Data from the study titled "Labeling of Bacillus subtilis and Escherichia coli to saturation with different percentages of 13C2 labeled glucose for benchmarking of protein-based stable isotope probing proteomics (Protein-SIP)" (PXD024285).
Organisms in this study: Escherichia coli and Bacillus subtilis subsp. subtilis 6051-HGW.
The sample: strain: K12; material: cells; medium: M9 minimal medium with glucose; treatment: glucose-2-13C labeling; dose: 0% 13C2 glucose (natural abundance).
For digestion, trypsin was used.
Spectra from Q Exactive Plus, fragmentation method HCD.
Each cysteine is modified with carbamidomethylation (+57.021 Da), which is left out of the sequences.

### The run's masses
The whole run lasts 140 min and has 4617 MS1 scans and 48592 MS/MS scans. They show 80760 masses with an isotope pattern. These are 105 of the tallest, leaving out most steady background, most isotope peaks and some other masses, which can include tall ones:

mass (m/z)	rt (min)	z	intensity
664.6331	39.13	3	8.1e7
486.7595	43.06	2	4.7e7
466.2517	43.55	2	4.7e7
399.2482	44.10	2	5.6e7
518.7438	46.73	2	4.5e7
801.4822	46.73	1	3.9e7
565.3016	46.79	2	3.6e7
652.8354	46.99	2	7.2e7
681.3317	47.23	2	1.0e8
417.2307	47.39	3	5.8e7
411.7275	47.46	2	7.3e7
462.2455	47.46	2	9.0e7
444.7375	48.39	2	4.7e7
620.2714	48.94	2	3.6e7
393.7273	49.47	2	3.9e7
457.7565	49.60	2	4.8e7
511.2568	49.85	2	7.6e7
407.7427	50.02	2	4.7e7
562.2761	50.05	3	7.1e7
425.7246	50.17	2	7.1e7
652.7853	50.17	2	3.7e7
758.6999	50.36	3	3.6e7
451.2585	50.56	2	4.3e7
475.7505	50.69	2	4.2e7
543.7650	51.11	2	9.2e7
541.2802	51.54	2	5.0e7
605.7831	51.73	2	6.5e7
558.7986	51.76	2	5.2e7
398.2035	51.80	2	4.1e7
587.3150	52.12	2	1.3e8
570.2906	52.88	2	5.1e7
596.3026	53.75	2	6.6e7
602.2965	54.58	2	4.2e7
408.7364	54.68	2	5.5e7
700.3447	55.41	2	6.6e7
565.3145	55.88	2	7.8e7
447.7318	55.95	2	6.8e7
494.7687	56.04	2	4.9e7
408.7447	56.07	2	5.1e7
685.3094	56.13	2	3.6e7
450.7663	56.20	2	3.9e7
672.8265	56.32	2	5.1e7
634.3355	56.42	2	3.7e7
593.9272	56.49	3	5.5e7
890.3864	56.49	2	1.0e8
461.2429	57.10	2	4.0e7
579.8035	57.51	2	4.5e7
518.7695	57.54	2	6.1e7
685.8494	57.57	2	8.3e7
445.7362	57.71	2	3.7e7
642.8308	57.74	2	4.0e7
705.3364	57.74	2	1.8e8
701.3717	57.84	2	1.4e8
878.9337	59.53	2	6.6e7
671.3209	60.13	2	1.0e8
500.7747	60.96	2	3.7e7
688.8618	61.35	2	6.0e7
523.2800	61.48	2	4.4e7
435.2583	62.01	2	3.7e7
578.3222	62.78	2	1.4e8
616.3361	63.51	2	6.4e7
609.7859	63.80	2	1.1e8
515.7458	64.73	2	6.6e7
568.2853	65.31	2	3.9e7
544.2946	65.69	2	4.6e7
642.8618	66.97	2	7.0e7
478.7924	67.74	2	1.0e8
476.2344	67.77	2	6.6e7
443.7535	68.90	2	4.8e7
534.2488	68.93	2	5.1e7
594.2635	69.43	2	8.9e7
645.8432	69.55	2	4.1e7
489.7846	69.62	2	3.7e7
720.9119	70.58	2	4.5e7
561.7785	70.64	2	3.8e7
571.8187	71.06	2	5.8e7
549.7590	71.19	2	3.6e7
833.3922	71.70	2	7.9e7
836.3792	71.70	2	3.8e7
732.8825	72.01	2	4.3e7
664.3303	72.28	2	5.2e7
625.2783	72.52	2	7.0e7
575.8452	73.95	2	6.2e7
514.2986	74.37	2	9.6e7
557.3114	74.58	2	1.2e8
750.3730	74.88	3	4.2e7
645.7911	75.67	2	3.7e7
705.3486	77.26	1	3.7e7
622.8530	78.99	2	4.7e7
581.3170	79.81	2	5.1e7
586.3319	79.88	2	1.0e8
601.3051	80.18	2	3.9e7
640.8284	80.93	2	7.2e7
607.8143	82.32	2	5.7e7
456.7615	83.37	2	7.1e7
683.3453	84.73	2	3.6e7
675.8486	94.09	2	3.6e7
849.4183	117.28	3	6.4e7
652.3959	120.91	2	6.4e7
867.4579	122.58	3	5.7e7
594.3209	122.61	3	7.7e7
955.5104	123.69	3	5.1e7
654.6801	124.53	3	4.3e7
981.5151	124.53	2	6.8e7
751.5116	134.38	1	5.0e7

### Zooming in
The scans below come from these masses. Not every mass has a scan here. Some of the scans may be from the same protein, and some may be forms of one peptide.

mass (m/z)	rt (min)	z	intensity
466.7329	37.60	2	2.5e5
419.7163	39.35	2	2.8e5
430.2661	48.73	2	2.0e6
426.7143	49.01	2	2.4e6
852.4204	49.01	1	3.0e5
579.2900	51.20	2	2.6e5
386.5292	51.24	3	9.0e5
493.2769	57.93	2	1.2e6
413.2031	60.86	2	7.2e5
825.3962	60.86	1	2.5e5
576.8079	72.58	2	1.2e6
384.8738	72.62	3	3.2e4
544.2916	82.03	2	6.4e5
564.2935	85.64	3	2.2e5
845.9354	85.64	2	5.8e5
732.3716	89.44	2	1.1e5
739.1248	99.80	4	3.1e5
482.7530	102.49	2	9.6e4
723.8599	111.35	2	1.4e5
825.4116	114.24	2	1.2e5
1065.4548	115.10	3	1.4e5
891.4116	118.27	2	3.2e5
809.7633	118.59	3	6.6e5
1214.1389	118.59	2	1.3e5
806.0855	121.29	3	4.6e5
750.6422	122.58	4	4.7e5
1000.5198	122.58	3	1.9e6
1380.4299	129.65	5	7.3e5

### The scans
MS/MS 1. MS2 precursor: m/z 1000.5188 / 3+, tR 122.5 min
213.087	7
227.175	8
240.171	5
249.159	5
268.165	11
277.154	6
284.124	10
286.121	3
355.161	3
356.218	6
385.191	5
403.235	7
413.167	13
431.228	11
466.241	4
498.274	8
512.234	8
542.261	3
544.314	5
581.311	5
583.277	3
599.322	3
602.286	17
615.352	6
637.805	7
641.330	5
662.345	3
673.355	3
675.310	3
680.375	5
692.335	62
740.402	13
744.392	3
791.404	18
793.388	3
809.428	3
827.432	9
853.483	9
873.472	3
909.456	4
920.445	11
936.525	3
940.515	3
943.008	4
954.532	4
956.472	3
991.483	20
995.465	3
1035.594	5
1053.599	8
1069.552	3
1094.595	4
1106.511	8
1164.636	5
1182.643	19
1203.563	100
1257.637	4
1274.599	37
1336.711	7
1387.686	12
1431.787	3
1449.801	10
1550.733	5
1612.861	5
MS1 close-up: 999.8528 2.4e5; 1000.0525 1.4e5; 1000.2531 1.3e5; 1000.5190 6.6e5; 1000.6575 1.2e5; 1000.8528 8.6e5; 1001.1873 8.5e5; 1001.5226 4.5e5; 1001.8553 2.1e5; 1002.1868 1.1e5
Fragment matches: 1203.563 y10 | 692.335 y5 | 1274.599 y11 | 991.483 y8 | 1182.643 b11 | 791.404 y6 | 602.286 y10++ | 413.167 internal PDAE | 740.402 b7 | 1387.686 y12 | 431.228 internal PGLY | 920.445 y7 | 268.165 internal PGL | 284.124 internal EPG | 1449.801 b14 | 853.483 b8 | 498.274 internal PGMVL | 1053.599 b10 | 1106.511 y9 | 227.175 b2 | 512.234 internal PDAEV | 1336.711 b13 | 213.087 internal PD | 637.805 y11++ | 615.352 internal PGLYIA | 277.154 internal LY | 356.218 b3 | 249.159 internal LY-CO | 1035.594 b10-H2O | 641.330 b6 | 385.191 internal PGMV | 1612.861 b15 | 544.314 internal PGLYI | 1164.636 b11-H2O | 466.241 y3 | 909.456 y16++ | 954.532 b9 | 599.322 internal PGMVLT | 936.525 b9-H2O | 286.121 internal PGM | 675.310 y5-NH3 | 355.161 internal PEQ | 1431.787 b14-H2O
Assignment: ILEPGMVLTVEPGLYIAPDAEVPEQYR
Conf.: 0.99
Other possibilities: nothing close
Source protein: Xaa-Pro aminopeptidase (pepP, P15034)

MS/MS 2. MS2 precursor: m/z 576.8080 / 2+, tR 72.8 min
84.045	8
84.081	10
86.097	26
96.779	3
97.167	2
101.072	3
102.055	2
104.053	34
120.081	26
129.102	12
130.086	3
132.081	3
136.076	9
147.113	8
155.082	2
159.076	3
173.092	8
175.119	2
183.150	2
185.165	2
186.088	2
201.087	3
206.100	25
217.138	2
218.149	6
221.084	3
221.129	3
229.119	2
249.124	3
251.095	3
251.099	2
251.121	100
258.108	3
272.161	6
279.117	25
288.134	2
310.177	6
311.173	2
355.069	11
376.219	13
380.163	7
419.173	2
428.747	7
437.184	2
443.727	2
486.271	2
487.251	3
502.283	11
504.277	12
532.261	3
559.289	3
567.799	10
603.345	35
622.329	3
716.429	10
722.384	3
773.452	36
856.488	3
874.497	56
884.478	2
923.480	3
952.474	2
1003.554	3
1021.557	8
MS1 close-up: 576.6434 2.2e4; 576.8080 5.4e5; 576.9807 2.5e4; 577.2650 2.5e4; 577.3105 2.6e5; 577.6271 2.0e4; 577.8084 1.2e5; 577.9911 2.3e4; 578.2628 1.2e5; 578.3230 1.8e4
Fragment matches: 251.121 a2 | 874.497 y9 | 773.452 y8 | 603.345 y6 | 104.053 immonium M | 86.097 immonium L/I | 120.081 immonium F | 279.117 b2 | 376.219 y4 | 504.277 y5 | 129.102 y1-H2O | 502.283 y10-H2O++ | 84.081 immonium K-NH3 | 716.429 y7 | 567.799 p-H2O++ | 1021.557 y10 | 147.113 y1 | 84.045 immonium Q-NH3 | 173.092 internal TA | 428.747 y9-H2O++ | 380.163 b3 | 272.161 internal TGI | 218.149 y2 | 487.251 y5-NH3 | 130.086 y1-NH3 | 249.124 internal FT | 532.261 b5-H2O | 221.129 internal FT-CO | 1003.554 y10-H2O | 856.488 y9-H2O | 159.076 internal TG | 101.072 immonium Q | 486.271 y5-H2O | 155.082 internal TA-H2O | 186.088 internal QG | 419.173 b4-H2O | 437.184 b4
Assignment: MFTGIVQGTAK
Conf.: 0.99
Other possibilities: nothing close
Source protein: Riboflavin synthase (ribC, P0AFU8)

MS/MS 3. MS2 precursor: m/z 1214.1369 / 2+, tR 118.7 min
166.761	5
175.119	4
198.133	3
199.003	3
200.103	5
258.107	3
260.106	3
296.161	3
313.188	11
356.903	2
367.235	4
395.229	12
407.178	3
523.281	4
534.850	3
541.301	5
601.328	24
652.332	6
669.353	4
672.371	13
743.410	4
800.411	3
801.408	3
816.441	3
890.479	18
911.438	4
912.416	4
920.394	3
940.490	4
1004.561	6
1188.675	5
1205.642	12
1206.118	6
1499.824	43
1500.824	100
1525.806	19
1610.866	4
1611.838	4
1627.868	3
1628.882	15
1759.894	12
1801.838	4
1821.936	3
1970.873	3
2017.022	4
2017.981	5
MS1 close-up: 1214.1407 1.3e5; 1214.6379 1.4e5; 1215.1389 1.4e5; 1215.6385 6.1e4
Fragment matches: 1499.824 y15 | 601.328 y5 | 890.479 y8 | 672.371 y6 | 395.229 b4-NH3 | 1205.642 p-NH3++ | 313.188 b3 | 652.332 b6-NH3 | 200.103 b2 | 541.301 b5 | 523.281 b5-H2O | 175.119 y1 | 669.353 b6 | 911.438 b8-NH3 | 1610.866 y16-NH3 | 743.410 y7 | 1627.868 y16 | 260.106 internal QM | 296.161 b3-NH3 | 800.411 b7 | 258.107 internal EQ
Assignment: QALVEQMQPGSAALIFAAPEVTR
Conf.: 0.99
Other possibilities: nothing close
Source protein: Xaa-Pro aminopeptidase (pepP, P15034)

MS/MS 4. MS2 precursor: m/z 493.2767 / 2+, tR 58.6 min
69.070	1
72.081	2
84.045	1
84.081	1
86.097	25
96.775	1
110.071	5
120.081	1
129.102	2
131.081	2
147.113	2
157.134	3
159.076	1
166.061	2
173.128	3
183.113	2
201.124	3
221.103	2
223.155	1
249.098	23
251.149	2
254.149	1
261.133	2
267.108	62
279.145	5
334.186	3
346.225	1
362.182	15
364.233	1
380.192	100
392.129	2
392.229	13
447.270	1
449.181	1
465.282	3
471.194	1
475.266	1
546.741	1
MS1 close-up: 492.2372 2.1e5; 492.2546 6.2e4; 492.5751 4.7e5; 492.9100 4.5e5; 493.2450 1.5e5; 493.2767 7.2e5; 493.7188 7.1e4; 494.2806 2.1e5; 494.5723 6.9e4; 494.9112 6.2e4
Fragment matches: none
Assignment: unknown

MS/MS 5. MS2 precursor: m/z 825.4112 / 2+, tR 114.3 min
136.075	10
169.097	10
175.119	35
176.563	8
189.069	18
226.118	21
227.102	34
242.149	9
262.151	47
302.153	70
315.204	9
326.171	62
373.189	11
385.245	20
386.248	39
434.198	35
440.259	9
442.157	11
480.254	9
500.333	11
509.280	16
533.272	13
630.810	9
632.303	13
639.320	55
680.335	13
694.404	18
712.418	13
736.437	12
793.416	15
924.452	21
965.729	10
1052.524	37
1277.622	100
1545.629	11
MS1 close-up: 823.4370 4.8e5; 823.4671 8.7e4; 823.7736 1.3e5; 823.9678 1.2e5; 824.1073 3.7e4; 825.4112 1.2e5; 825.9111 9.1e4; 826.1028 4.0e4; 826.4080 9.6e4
Fragment matches: 1277.622 y11 | 302.153 b3 | 639.320 y11++ | 262.151 y2 | 1052.524 y9 | 434.198 y4 | 175.119 y1 | 924.452 y8 | 226.118 internal PQ | 189.069 b2 | 793.416 y7 | 533.272 y5 | 680.335 y6 | 373.189 b4 | 169.097 internal AP | 242.149 internal GIA | 630.810 y11-NH3++
Assignment: MGIAPQQMLFVGDSR
Conf.: 0.99
Other possibilities: nothing close
Source protein: Phosphoglycolate phosphatase (gph, P58422)

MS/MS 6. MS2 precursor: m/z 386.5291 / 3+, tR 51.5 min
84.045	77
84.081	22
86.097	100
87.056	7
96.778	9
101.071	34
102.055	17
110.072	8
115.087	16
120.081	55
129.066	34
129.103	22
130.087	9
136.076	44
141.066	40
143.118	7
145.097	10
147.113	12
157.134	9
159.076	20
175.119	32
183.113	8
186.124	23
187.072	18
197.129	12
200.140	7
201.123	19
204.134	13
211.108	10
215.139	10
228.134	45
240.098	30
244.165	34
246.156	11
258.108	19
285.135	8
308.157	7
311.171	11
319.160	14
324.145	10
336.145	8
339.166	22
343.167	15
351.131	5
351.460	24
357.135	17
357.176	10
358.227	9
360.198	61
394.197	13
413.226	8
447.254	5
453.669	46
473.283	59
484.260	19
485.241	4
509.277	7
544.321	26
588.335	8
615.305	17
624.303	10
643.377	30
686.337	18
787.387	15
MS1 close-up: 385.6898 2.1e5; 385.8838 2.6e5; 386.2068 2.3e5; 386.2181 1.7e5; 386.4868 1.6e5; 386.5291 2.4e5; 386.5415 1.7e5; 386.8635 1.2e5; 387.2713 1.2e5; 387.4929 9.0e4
Fragment matches: 86.097 immonium L/I | 84.045 immonium E-H2O | 129.066 b2 | 101.071 a2 | 175.119 y1 | 240.098 b3-H2O | 258.108 b3 | 484.260 y4 | 686.337 y6 | 615.305 y5 | 102.055 immonium E | 787.387 y7 | 394.197 y7++ | 110.072 immonium H | 413.226 y3 | 308.157 y5++
Assignment: AGEITAMAHTR
Conf.: 0.99
Other possibilities: nothing close
Source protein: Xaa-Pro aminopeptidase (pepP, P15034)

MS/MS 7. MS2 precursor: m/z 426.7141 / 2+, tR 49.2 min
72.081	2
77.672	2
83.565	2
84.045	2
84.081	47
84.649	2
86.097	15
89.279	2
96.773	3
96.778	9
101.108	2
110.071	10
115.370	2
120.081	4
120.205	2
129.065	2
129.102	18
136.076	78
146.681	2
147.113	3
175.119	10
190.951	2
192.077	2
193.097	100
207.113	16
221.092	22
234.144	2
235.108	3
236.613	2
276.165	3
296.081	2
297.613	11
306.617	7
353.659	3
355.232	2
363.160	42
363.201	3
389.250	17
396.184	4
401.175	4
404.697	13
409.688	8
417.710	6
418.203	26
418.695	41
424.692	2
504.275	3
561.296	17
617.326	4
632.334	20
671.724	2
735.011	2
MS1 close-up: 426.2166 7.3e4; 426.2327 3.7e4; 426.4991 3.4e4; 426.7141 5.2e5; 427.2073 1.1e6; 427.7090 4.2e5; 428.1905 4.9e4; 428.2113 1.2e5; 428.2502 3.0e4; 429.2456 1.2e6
Fragment matches: 193.097 a2 | 136.076 immonium Y | 418.203 p-NH3++ | 221.092 b2 | 632.334 y6 | 561.296 y5 | 389.250 y3 | 207.113 internal YA-CO | 86.097 immonium L/I | 175.119 y1 | 417.710 p-H2O++ | 235.108 internal YA | 504.275 y4 | 276.165 y2 | 129.065 internal AG
Assignment: GYAGDITR
Conf.: 0.99
Other possibilities: nothing close
Source protein: Xaa-Pro aminopeptidase (pepP, P15034)

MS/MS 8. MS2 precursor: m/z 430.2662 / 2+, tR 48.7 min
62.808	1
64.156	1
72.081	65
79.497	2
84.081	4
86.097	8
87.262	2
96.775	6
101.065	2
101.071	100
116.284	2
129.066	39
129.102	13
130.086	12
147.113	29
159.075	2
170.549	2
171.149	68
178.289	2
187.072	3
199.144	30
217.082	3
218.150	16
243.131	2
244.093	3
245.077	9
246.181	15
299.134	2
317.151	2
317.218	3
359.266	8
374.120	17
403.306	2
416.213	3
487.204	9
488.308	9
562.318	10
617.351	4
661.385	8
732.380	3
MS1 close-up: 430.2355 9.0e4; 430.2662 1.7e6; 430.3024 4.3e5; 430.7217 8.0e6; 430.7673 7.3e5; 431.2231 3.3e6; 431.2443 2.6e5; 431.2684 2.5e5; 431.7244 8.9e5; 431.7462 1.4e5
Fragment matches: 171.149 a2 | 72.081 immonium V | 199.144 b2 | 147.113 y1 | 246.181 y2 | 129.102 y1-H2O | 130.086 y1-NH3 | 562.318 y6 | 661.385 y7 | 84.081 immonium K-NH3 | 317.218 y3
Assignment: VVVGSTAVK
Conf.: 0.99
Other possibilities: nothing close
Source protein: 1-(5-phosphoribosyl)-5-[(5-phosphoribosylamino)methylideneamino] imidazole-4-carboxamide isomerase (hisA, P10371)
Apparently also in the isolation window: GADEELVK (2+, m/z 430.72): 129.066 b2 | 244.093 b3 | 359.266 y3 | 488.308 y4 | 617.351 y5 | 732.380 y6

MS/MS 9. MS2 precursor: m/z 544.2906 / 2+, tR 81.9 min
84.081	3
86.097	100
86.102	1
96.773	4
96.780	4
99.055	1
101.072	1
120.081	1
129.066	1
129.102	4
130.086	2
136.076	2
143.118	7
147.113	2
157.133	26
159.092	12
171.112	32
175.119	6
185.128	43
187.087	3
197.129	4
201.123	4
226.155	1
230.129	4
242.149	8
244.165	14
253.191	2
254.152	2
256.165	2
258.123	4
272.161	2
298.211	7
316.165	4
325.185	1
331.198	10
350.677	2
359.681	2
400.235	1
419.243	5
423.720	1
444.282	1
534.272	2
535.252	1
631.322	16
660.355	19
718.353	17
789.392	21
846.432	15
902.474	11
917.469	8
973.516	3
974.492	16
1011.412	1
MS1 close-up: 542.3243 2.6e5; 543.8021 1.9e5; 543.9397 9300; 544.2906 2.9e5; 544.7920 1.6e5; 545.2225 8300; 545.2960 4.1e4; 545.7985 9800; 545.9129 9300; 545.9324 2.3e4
Fragment matches: 86.097 immonium L/I | 171.112 b2 | 660.355 y6 | 974.492 y9 | 846.432 y7 | 244.165 y2 | 159.092 immonium W | 331.198 y3 | 242.149 b3 | 917.469 y8 | 143.118 a2 | 201.123 internal LS | 258.123 internal AW | 129.102 y1-H2O | 230.129 internal AW-CO | 84.081 immonium K-NH3 | 147.113 y1 | 130.086 y1-NH3 | 101.072 internal GA-CO | 423.720 y7++ | 226.155 y2-H2O | 444.282 y4 | 129.066 internal GA
Assignment: LGAWDTLSPK
Conf.: 0.99
Other possibilities: nothing close
Source protein: Molybdate-binding protein ModA (modA, P37329)
Apparently also in the isolation window: IALASPDMIR (2+, m/z 543.80): 175.119 y1 | 185.128 b2 | 298.211 b3 | 419.243 y3 | 534.272 y4 | 631.322 y5 | 718.353 y6 | 789.392 y7 | 902.474 y8 | 973.516 y9

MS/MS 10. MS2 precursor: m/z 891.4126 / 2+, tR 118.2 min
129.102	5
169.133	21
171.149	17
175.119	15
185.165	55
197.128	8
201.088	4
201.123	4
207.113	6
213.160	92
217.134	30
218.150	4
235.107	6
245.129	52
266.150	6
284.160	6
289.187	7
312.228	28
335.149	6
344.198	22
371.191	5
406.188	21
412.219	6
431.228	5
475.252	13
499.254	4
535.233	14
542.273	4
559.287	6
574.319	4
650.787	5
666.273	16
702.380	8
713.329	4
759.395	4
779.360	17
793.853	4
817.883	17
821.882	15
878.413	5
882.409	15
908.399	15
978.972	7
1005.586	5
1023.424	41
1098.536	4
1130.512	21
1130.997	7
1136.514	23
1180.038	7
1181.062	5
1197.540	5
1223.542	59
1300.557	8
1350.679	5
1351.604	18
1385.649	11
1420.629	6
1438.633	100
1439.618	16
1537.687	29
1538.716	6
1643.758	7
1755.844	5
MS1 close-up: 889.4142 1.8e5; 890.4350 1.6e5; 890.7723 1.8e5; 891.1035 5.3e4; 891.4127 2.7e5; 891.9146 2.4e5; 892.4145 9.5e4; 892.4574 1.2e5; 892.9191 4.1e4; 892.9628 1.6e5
Fragment matches: 1438.633 y12 | 1223.542 y10 | 245.129 b2 | 1023.424 y8 | 217.134 a2 | 1537.687 y13 | 1136.514 y9 | 344.198 b3 | 406.188 y3 | 169.133 internal PV-CO | 1351.604 y11 | 779.360 y6 | 817.883 y14++ | 666.273 y5 | 882.409 p-H2O++ | 908.399 y7 | 175.119 y1 | 535.233 y4 | 197.128 internal PV | 1420.629 y12-H2O | 559.287 b5 | 284.160 internal PVS | 412.219 internal PVSQ | 266.150 internal PVS-H2O | 335.149 y2 | 431.228 b4 | 1098.536 b10-H2O | 759.395 b7 | 201.123 internal SI | 201.088 internal EA | 499.254 internal PVSQS
Assignment: FPVSQSIDELMEACR
Conf.: 0.99
Other possibilities: nothing close
Source protein: Branched-chain-amino-acid aminotransferase (ilvE, P0AB82)
Apparently also in the isolation window: VLVVGDMAELGAESEACHVQVGEAAK (3+, m/z 890.44): 213.160 b2 | 218.150 y2 | 289.187 y3 | 312.228 b3 | 475.252 y5 | 574.319 y6 | 702.380 y7 | 1385.649 y13 | 1755.844 y17

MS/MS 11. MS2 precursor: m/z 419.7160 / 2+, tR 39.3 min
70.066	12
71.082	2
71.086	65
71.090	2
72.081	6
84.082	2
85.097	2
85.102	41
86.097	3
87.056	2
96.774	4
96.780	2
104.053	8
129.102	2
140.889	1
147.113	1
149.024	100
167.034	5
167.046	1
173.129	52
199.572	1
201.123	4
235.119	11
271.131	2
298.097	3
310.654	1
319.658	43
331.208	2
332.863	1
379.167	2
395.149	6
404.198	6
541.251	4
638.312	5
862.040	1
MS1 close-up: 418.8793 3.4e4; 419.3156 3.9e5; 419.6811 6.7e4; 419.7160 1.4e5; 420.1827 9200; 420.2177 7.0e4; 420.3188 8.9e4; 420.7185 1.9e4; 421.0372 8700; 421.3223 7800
Fragment matches: 173.129 a2 | 319.658 y5++ | 70.066 immonium P | 404.198 y3 | 395.149 internal PHC | 638.312 y5 | 201.123 b2 | 541.251 y4 | 86.097 immonium L/I | 271.131 y4++ | 129.102 y1-H2O | 84.082 immonium K-NH3 | 147.113 y1
Assignment: SLPHCPK
Conf.: 0.95
Other possibilities: nothing close
Source protein: Protein YjdM (yjdM, P0AFJ3)

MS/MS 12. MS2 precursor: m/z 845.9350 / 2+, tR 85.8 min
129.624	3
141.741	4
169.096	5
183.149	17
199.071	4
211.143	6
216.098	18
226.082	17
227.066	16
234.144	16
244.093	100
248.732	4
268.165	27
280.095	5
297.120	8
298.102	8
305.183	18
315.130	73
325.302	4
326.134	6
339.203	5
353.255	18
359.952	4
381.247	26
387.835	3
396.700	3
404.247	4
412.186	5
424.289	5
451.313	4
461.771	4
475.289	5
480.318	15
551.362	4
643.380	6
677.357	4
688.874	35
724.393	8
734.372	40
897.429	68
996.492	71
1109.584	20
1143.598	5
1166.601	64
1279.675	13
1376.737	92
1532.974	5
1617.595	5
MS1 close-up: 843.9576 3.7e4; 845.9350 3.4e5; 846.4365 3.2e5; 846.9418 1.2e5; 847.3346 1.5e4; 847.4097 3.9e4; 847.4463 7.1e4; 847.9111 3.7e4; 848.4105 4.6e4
Fragment matches: 244.093 b2 | 1376.737 y14 | 315.130 b3 | 996.492 y10 | 897.429 y9 | 1166.601 y12 | 734.372 y8 | 688.874 y14++ | 268.165 internal PLG | 381.247 internal PLGI | 1109.584 y11 | 216.098 a2 | 305.183 y3 | 226.082 b2-H2O | 183.149 internal PL-CO | 227.066 b2-NH3 | 234.144 y2 | 480.318 internal PLGIV | 1279.675 y13 | 724.393 y15++ | 298.102 b3-NH3 | 297.120 b3-H2O | 211.143 internal PL | 643.380 internal PLGIVY | 339.203 internal APLG | 412.186 b4 | 475.289 y5 | 169.096 internal AP | 677.357 y7 | 404.247 y4
Assignment: NEAPLGIVYGSDAVASK
Conf.: 0.99
Other possibilities: nothing close
Source protein: Molybdate-binding protein ModA (modA, P37329)

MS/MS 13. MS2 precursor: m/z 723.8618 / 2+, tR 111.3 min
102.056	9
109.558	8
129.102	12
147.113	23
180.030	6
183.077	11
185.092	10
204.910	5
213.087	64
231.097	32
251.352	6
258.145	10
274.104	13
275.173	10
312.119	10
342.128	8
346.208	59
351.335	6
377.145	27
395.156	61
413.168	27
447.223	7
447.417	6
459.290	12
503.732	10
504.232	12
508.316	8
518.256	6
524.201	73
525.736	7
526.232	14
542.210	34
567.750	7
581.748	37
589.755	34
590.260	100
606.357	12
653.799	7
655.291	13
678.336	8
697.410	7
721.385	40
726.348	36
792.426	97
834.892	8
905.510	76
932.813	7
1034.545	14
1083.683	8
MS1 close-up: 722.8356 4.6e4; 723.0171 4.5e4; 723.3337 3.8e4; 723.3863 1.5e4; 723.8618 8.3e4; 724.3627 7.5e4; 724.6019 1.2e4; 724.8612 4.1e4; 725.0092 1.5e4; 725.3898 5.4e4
Fragment matches: 792.426 y7 | 905.510 y8 | 524.201 b5-H2O | 213.087 internal ET-H2O | 395.156 b4-H2O | 346.208 y3 | 721.385 y6 | 542.210 b5 | 231.097 internal ET | 413.168 b4 | 147.113 y1 | 1034.545 y9 | 655.291 b6 | 606.357 y5 | 459.290 y4 | 129.102 y1-H2O | 183.077 b2 | 312.119 b3 | 275.173 y2 | 258.145 y2-NH3 | 102.056 immonium E | 447.223 internal IADF
Assignment: (-17.03)-QAETEIADFIAQK
Conf.: 0.99
Other possibilities: nothing close
Source protein: Protein GnsA (gnsA, P0AC92)

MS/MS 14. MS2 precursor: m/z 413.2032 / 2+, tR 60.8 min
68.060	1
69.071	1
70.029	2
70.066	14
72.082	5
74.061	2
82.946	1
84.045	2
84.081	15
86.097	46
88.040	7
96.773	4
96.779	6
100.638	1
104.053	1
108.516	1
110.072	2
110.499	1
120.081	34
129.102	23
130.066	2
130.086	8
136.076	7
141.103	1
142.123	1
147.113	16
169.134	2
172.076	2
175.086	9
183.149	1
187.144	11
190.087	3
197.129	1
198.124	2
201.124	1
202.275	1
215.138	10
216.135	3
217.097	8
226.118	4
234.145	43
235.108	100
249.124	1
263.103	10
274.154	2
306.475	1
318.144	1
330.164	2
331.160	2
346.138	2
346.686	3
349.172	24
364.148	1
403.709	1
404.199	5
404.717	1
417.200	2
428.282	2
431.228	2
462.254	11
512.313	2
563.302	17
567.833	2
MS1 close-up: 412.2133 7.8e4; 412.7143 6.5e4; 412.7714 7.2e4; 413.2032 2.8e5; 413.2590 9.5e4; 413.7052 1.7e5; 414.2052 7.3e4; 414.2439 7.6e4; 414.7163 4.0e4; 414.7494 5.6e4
Fragment matches: 235.108 a2 | 86.097 immonium L/I | 234.145 y2 | 120.081 immonium F | 349.172 y3 | 129.102 y1-H2O | 563.302 y5 | 147.113 y1 | 84.081 immonium K-NH3 | 187.144 internal TI-CO | 462.254 y4 | 215.138 internal TI | 263.103 b2 | 130.086 y1-NH3 | 88.040 a1 | 404.199 p-H2O++ | 216.135 y2-H2O | 346.686 y6-H2O++ | 74.061 immonium T | 346.138 b3-H2O | 331.160 y3-H2O | 330.164 internal TID | 417.200 internal TIDS | 197.129 internal TI-H2O | 249.124 internal FT | 364.148 b3
Assignment: DFTIDSK
Conf.: 0.99
Other possibilities: nothing close
Source protein: Molybdate-binding protein ModA (modA, P37329)

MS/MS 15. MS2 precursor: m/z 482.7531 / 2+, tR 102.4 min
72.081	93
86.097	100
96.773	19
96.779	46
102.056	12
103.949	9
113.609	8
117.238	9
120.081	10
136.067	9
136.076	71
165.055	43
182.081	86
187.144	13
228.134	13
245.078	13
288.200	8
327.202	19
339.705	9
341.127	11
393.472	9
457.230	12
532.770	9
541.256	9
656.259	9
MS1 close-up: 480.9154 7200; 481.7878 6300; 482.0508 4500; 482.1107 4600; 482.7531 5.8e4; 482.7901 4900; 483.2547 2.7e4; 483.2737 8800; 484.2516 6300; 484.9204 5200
Fragment matches: 86.097 immonium L/I | 72.081 immonium V | 182.081 y1 | 136.076 immonium Y | 327.202 b3 | 245.078 internal DE | 228.134 b2 | 102.056 immonium E | 457.230 internal VLDE
Assignment: INVLDEVY
Conf.: 0.85
Other possibilities: nothing close
Source protein: HTH-type transcriptional regulator HdfR (hdfR, Q8XAW1)

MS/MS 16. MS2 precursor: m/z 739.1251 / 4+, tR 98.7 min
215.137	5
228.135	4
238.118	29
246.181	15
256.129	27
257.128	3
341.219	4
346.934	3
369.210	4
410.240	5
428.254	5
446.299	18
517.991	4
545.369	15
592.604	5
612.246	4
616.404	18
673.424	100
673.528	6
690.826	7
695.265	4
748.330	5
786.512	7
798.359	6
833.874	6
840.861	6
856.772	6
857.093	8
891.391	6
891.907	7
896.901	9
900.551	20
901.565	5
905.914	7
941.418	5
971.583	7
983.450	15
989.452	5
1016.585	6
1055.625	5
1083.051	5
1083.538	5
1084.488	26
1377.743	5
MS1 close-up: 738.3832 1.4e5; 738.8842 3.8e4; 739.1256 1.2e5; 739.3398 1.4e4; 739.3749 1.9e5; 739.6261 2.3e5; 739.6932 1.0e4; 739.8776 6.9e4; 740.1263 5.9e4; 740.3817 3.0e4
Fragment matches: none
Assignment: no reliable match

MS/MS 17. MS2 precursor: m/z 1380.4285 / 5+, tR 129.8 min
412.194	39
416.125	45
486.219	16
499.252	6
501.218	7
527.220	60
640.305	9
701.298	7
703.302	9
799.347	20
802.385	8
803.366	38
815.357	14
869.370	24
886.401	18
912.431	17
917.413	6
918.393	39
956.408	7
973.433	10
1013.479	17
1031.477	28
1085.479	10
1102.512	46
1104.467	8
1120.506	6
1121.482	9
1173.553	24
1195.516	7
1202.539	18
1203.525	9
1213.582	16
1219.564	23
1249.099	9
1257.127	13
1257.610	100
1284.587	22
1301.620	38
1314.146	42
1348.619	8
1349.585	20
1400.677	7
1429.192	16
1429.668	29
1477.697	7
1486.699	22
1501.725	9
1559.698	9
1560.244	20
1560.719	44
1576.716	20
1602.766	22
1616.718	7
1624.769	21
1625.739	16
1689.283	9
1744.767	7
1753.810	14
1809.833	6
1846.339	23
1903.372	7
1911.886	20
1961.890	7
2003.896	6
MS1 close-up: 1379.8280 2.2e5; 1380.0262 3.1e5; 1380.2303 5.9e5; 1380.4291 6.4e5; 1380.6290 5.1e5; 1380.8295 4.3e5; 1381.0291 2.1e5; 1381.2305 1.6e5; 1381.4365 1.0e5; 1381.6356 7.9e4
Fragment matches: none
Assignment: unassigned

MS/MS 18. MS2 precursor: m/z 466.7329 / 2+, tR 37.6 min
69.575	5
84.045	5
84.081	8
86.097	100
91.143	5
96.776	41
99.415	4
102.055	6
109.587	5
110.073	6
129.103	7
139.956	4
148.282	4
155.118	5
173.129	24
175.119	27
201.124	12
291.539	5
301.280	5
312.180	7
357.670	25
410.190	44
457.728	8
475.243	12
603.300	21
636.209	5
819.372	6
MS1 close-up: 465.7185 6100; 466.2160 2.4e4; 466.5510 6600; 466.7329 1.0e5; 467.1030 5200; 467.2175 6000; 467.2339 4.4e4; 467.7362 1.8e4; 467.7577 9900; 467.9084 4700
Fragment matches: 86.097 immonium L/I | 410.190 y6++ | 175.119 y1 | 357.670 y5-H2O++ | 173.129 a2 | 603.300 y4 | 475.243 y3 | 201.124 b2 | 457.728 p-H2O++ | 312.180 y2 | 110.073 immonium H | 819.372 y6 | 102.055 immonium E | 84.045 immonium E-H2O
Assignment: LSEQYHR
Conf.: 0.99
Other possibilities: nothing close
Source protein: Uroporphyrinogen decarboxylase (hemE, Q8X6X5)

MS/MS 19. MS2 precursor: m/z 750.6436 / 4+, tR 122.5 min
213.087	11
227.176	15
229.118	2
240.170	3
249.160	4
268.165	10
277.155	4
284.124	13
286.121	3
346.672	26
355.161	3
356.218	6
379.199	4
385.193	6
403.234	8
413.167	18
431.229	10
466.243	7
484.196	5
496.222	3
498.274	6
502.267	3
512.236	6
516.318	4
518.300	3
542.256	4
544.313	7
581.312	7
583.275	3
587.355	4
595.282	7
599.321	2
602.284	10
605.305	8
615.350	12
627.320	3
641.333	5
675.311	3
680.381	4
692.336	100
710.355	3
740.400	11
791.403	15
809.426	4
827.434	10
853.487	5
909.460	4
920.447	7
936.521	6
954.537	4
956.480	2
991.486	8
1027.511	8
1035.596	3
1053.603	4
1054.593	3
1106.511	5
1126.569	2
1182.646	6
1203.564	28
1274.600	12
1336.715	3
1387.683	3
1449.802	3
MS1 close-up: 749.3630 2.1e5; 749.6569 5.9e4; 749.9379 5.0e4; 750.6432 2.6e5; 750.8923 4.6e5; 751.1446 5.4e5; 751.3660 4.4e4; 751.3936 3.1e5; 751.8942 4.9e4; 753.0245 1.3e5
Same neutral mass as scan 1, at another charge and at about the same time. Shared peaks include that scan's y7, y8, y9, y10, y10++, y11, y12 and y16++.
Fragment matches: 692.336 y5 | 1203.564 y10 | 346.672 y5++ | 413.167 internal PDAE | 791.403 y6 | 227.176 b2 | 284.124 internal EPG | 1274.600 y11 | 615.350 internal PGLYIA | 213.087 internal PD | 740.400 b7 | 431.229 internal PGLY | 602.284 y10++ | 268.165 internal PGL | 991.486 y8 | 920.447 y7 | 544.313 internal PGLYI | 595.282 y4 | 466.243 y3 | 385.193 internal PGMV | 356.218 b3 | 512.236 internal PDAEV | 498.274 internal PGMVL | 936.521 b9-H2O | 1182.646 b11 | 853.487 b8 | 1106.511 y9 | 641.333 b6 | 249.160 internal LY-CO | 1053.603 b10 | 954.537 b9 | 277.155 internal LY | 909.460 y16++ | 1035.596 b10-H2O | 1387.683 y12 | 675.311 y5-NH3 | 286.121 internal PGM | 1449.802 b14 | 355.161 internal PEQ | 1336.715 b13 | 229.118 internal VE | 599.321 internal PGMVLT
Assignment: ILEPGMVLTVEPGLYIAPDAEVPEQYR
Conf.: 0.99
Other possibilities: nothing close
Source protein: Xaa-Pro aminopeptidase (pepP, P15034)

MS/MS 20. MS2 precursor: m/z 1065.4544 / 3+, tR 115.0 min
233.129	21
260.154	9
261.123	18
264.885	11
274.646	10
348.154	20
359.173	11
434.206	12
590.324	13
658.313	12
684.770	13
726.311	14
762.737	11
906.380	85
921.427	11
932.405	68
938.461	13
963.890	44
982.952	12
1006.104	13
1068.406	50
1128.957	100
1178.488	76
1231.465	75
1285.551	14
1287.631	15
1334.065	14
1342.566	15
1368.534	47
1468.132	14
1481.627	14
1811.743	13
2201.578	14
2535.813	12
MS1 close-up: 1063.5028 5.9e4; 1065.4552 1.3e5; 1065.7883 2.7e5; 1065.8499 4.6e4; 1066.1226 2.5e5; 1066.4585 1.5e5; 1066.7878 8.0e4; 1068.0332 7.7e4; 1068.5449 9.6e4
Fragment matches: 1128.957 y19++ | 906.380 y14++ | 1178.488 y20++ | 1231.465 y9 | 1068.406 y8 | 1368.534 y10 | 963.890 y15++ | 233.129 a2 | 348.154 b3 | 261.123 b2 | 1342.566 y23++ | 1285.551 y22++ | 1334.065 y23-NH3++ | 1481.627 y11 | 726.311 b6 | 684.770 y10++ | 938.461 b8 | 1811.743 y14 | 921.427 b8-NH3
Assignment: YPSYNTIVGSGEN(+0.98)GCILHYTENECEMR
Conf.: 0.99
Other possibilities: nothing close
Source protein: Xaa-Pro aminopeptidase (pepP, P15034)

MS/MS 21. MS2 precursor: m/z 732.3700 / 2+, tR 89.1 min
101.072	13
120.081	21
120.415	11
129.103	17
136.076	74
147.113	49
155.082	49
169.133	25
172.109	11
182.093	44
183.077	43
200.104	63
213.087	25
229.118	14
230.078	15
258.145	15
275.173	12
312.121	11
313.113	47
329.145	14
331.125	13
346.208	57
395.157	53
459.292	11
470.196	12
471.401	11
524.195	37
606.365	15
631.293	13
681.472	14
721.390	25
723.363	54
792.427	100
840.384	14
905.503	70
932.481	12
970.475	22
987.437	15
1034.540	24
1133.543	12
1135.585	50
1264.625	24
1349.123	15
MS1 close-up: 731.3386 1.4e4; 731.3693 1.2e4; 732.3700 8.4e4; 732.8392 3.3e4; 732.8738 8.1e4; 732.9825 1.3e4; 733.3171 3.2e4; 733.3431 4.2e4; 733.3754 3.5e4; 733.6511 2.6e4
Compared with scan 13, this peptide measures about 17.02 Da heavier. Shared peaks include that scan's y2, y3, y4, y5, y6, y7, y8 and y9.
Fragment matches: 792.427 y7 | 905.503 y8 | 200.104 b2 | 346.208 y3 | 723.363 p-H2O++ | 1135.585 y10 | 147.113 y1 | 182.093 b2-H2O | 183.077 b2-NH3 | 721.390 y6 | 1034.540 y9 | 1264.625 y11 | 120.081 immonium F | 129.103 y1-H2O | 987.437 b9-H2O | 258.145 y2-NH3 | 606.365 y5 | 329.145 b3 | 840.384 b8-H2O | 101.072 a1 | 275.173 y2 | 172.109 a2 | 459.292 y4 | 312.121 b3-NH3
Assignment: QAETEIADFIAQK
Conf.: 0.99
Other possibilities: nothing close
Source protein: Protein GnsA (gnsA, P0AC92)

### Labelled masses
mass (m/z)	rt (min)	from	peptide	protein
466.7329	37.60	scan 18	LSEQYHR	hemE
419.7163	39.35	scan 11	SLPHCPK	yjdM
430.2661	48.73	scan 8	VVVGSTAVK	hisA
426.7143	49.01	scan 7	GYAGDITR	pepP
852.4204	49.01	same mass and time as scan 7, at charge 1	GYAGDITR	pepP
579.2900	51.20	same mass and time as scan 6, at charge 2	AGEITAMAHTR	pepP
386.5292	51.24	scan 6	AGEITAMAHTR	pepP
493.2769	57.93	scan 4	unknown	-
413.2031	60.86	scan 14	DFTIDSK	modA
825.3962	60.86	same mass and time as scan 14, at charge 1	DFTIDSK	modA
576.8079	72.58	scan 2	MFTGIVQGTAK	ribC
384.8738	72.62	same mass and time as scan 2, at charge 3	MFTGIVQGTAK	ribC
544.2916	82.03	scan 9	LGAWDTLSPK	modA
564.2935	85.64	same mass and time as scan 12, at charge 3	NEAPLGIVYGSDAVASK	modA
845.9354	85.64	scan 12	NEAPLGIVYGSDAVASK	modA
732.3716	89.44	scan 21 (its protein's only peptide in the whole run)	QAETEIADFIAQK	gnsA (rests on one peptide)
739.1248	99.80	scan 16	unknown	-
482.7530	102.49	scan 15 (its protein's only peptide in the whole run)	INVLDEVY	hdfR (rests on one peptide)
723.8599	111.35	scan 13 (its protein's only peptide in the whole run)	(-17.03)-QAETEIADFIAQK	gnsA (rests on one peptide)
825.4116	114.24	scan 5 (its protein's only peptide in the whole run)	MGIAPQQMLFVGDSR	gph (rests on one peptide)
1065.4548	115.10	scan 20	YPSYNTIVGSGEN(+0.98)GCILHYTENECEMR	pepP
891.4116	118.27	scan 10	FPVSQSIDELMEACR	ilvE
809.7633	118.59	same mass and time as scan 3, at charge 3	QALVEQMQPGSAALIFAAPEVTR	pepP
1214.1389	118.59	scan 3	QALVEQMQPGSAALIFAAPEVTR	pepP
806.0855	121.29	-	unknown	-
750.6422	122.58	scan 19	ILEPGMVLTVEPGLYIAPDAEVPEQYR	pepP
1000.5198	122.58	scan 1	ILEPGMVLTVEPGLYIAPDAEVPEQYR	pepP
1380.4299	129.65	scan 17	unknown	-

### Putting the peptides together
- Scans 1, 3, 6, 7, 19 and 20: 5 peptides of Xaa-Pro aminopeptidase (pepP, P15034). These scans cover residues 14-36, 188-198, 227-253, 268-275 and 374-400 of its 441 residues.
- Scans 9, 12 and 14: 3 peptides of Molybdate-binding protein ModA (modA, P37329). These scans cover residues 121-127, 160-169 and 186-202 of its 257 residues.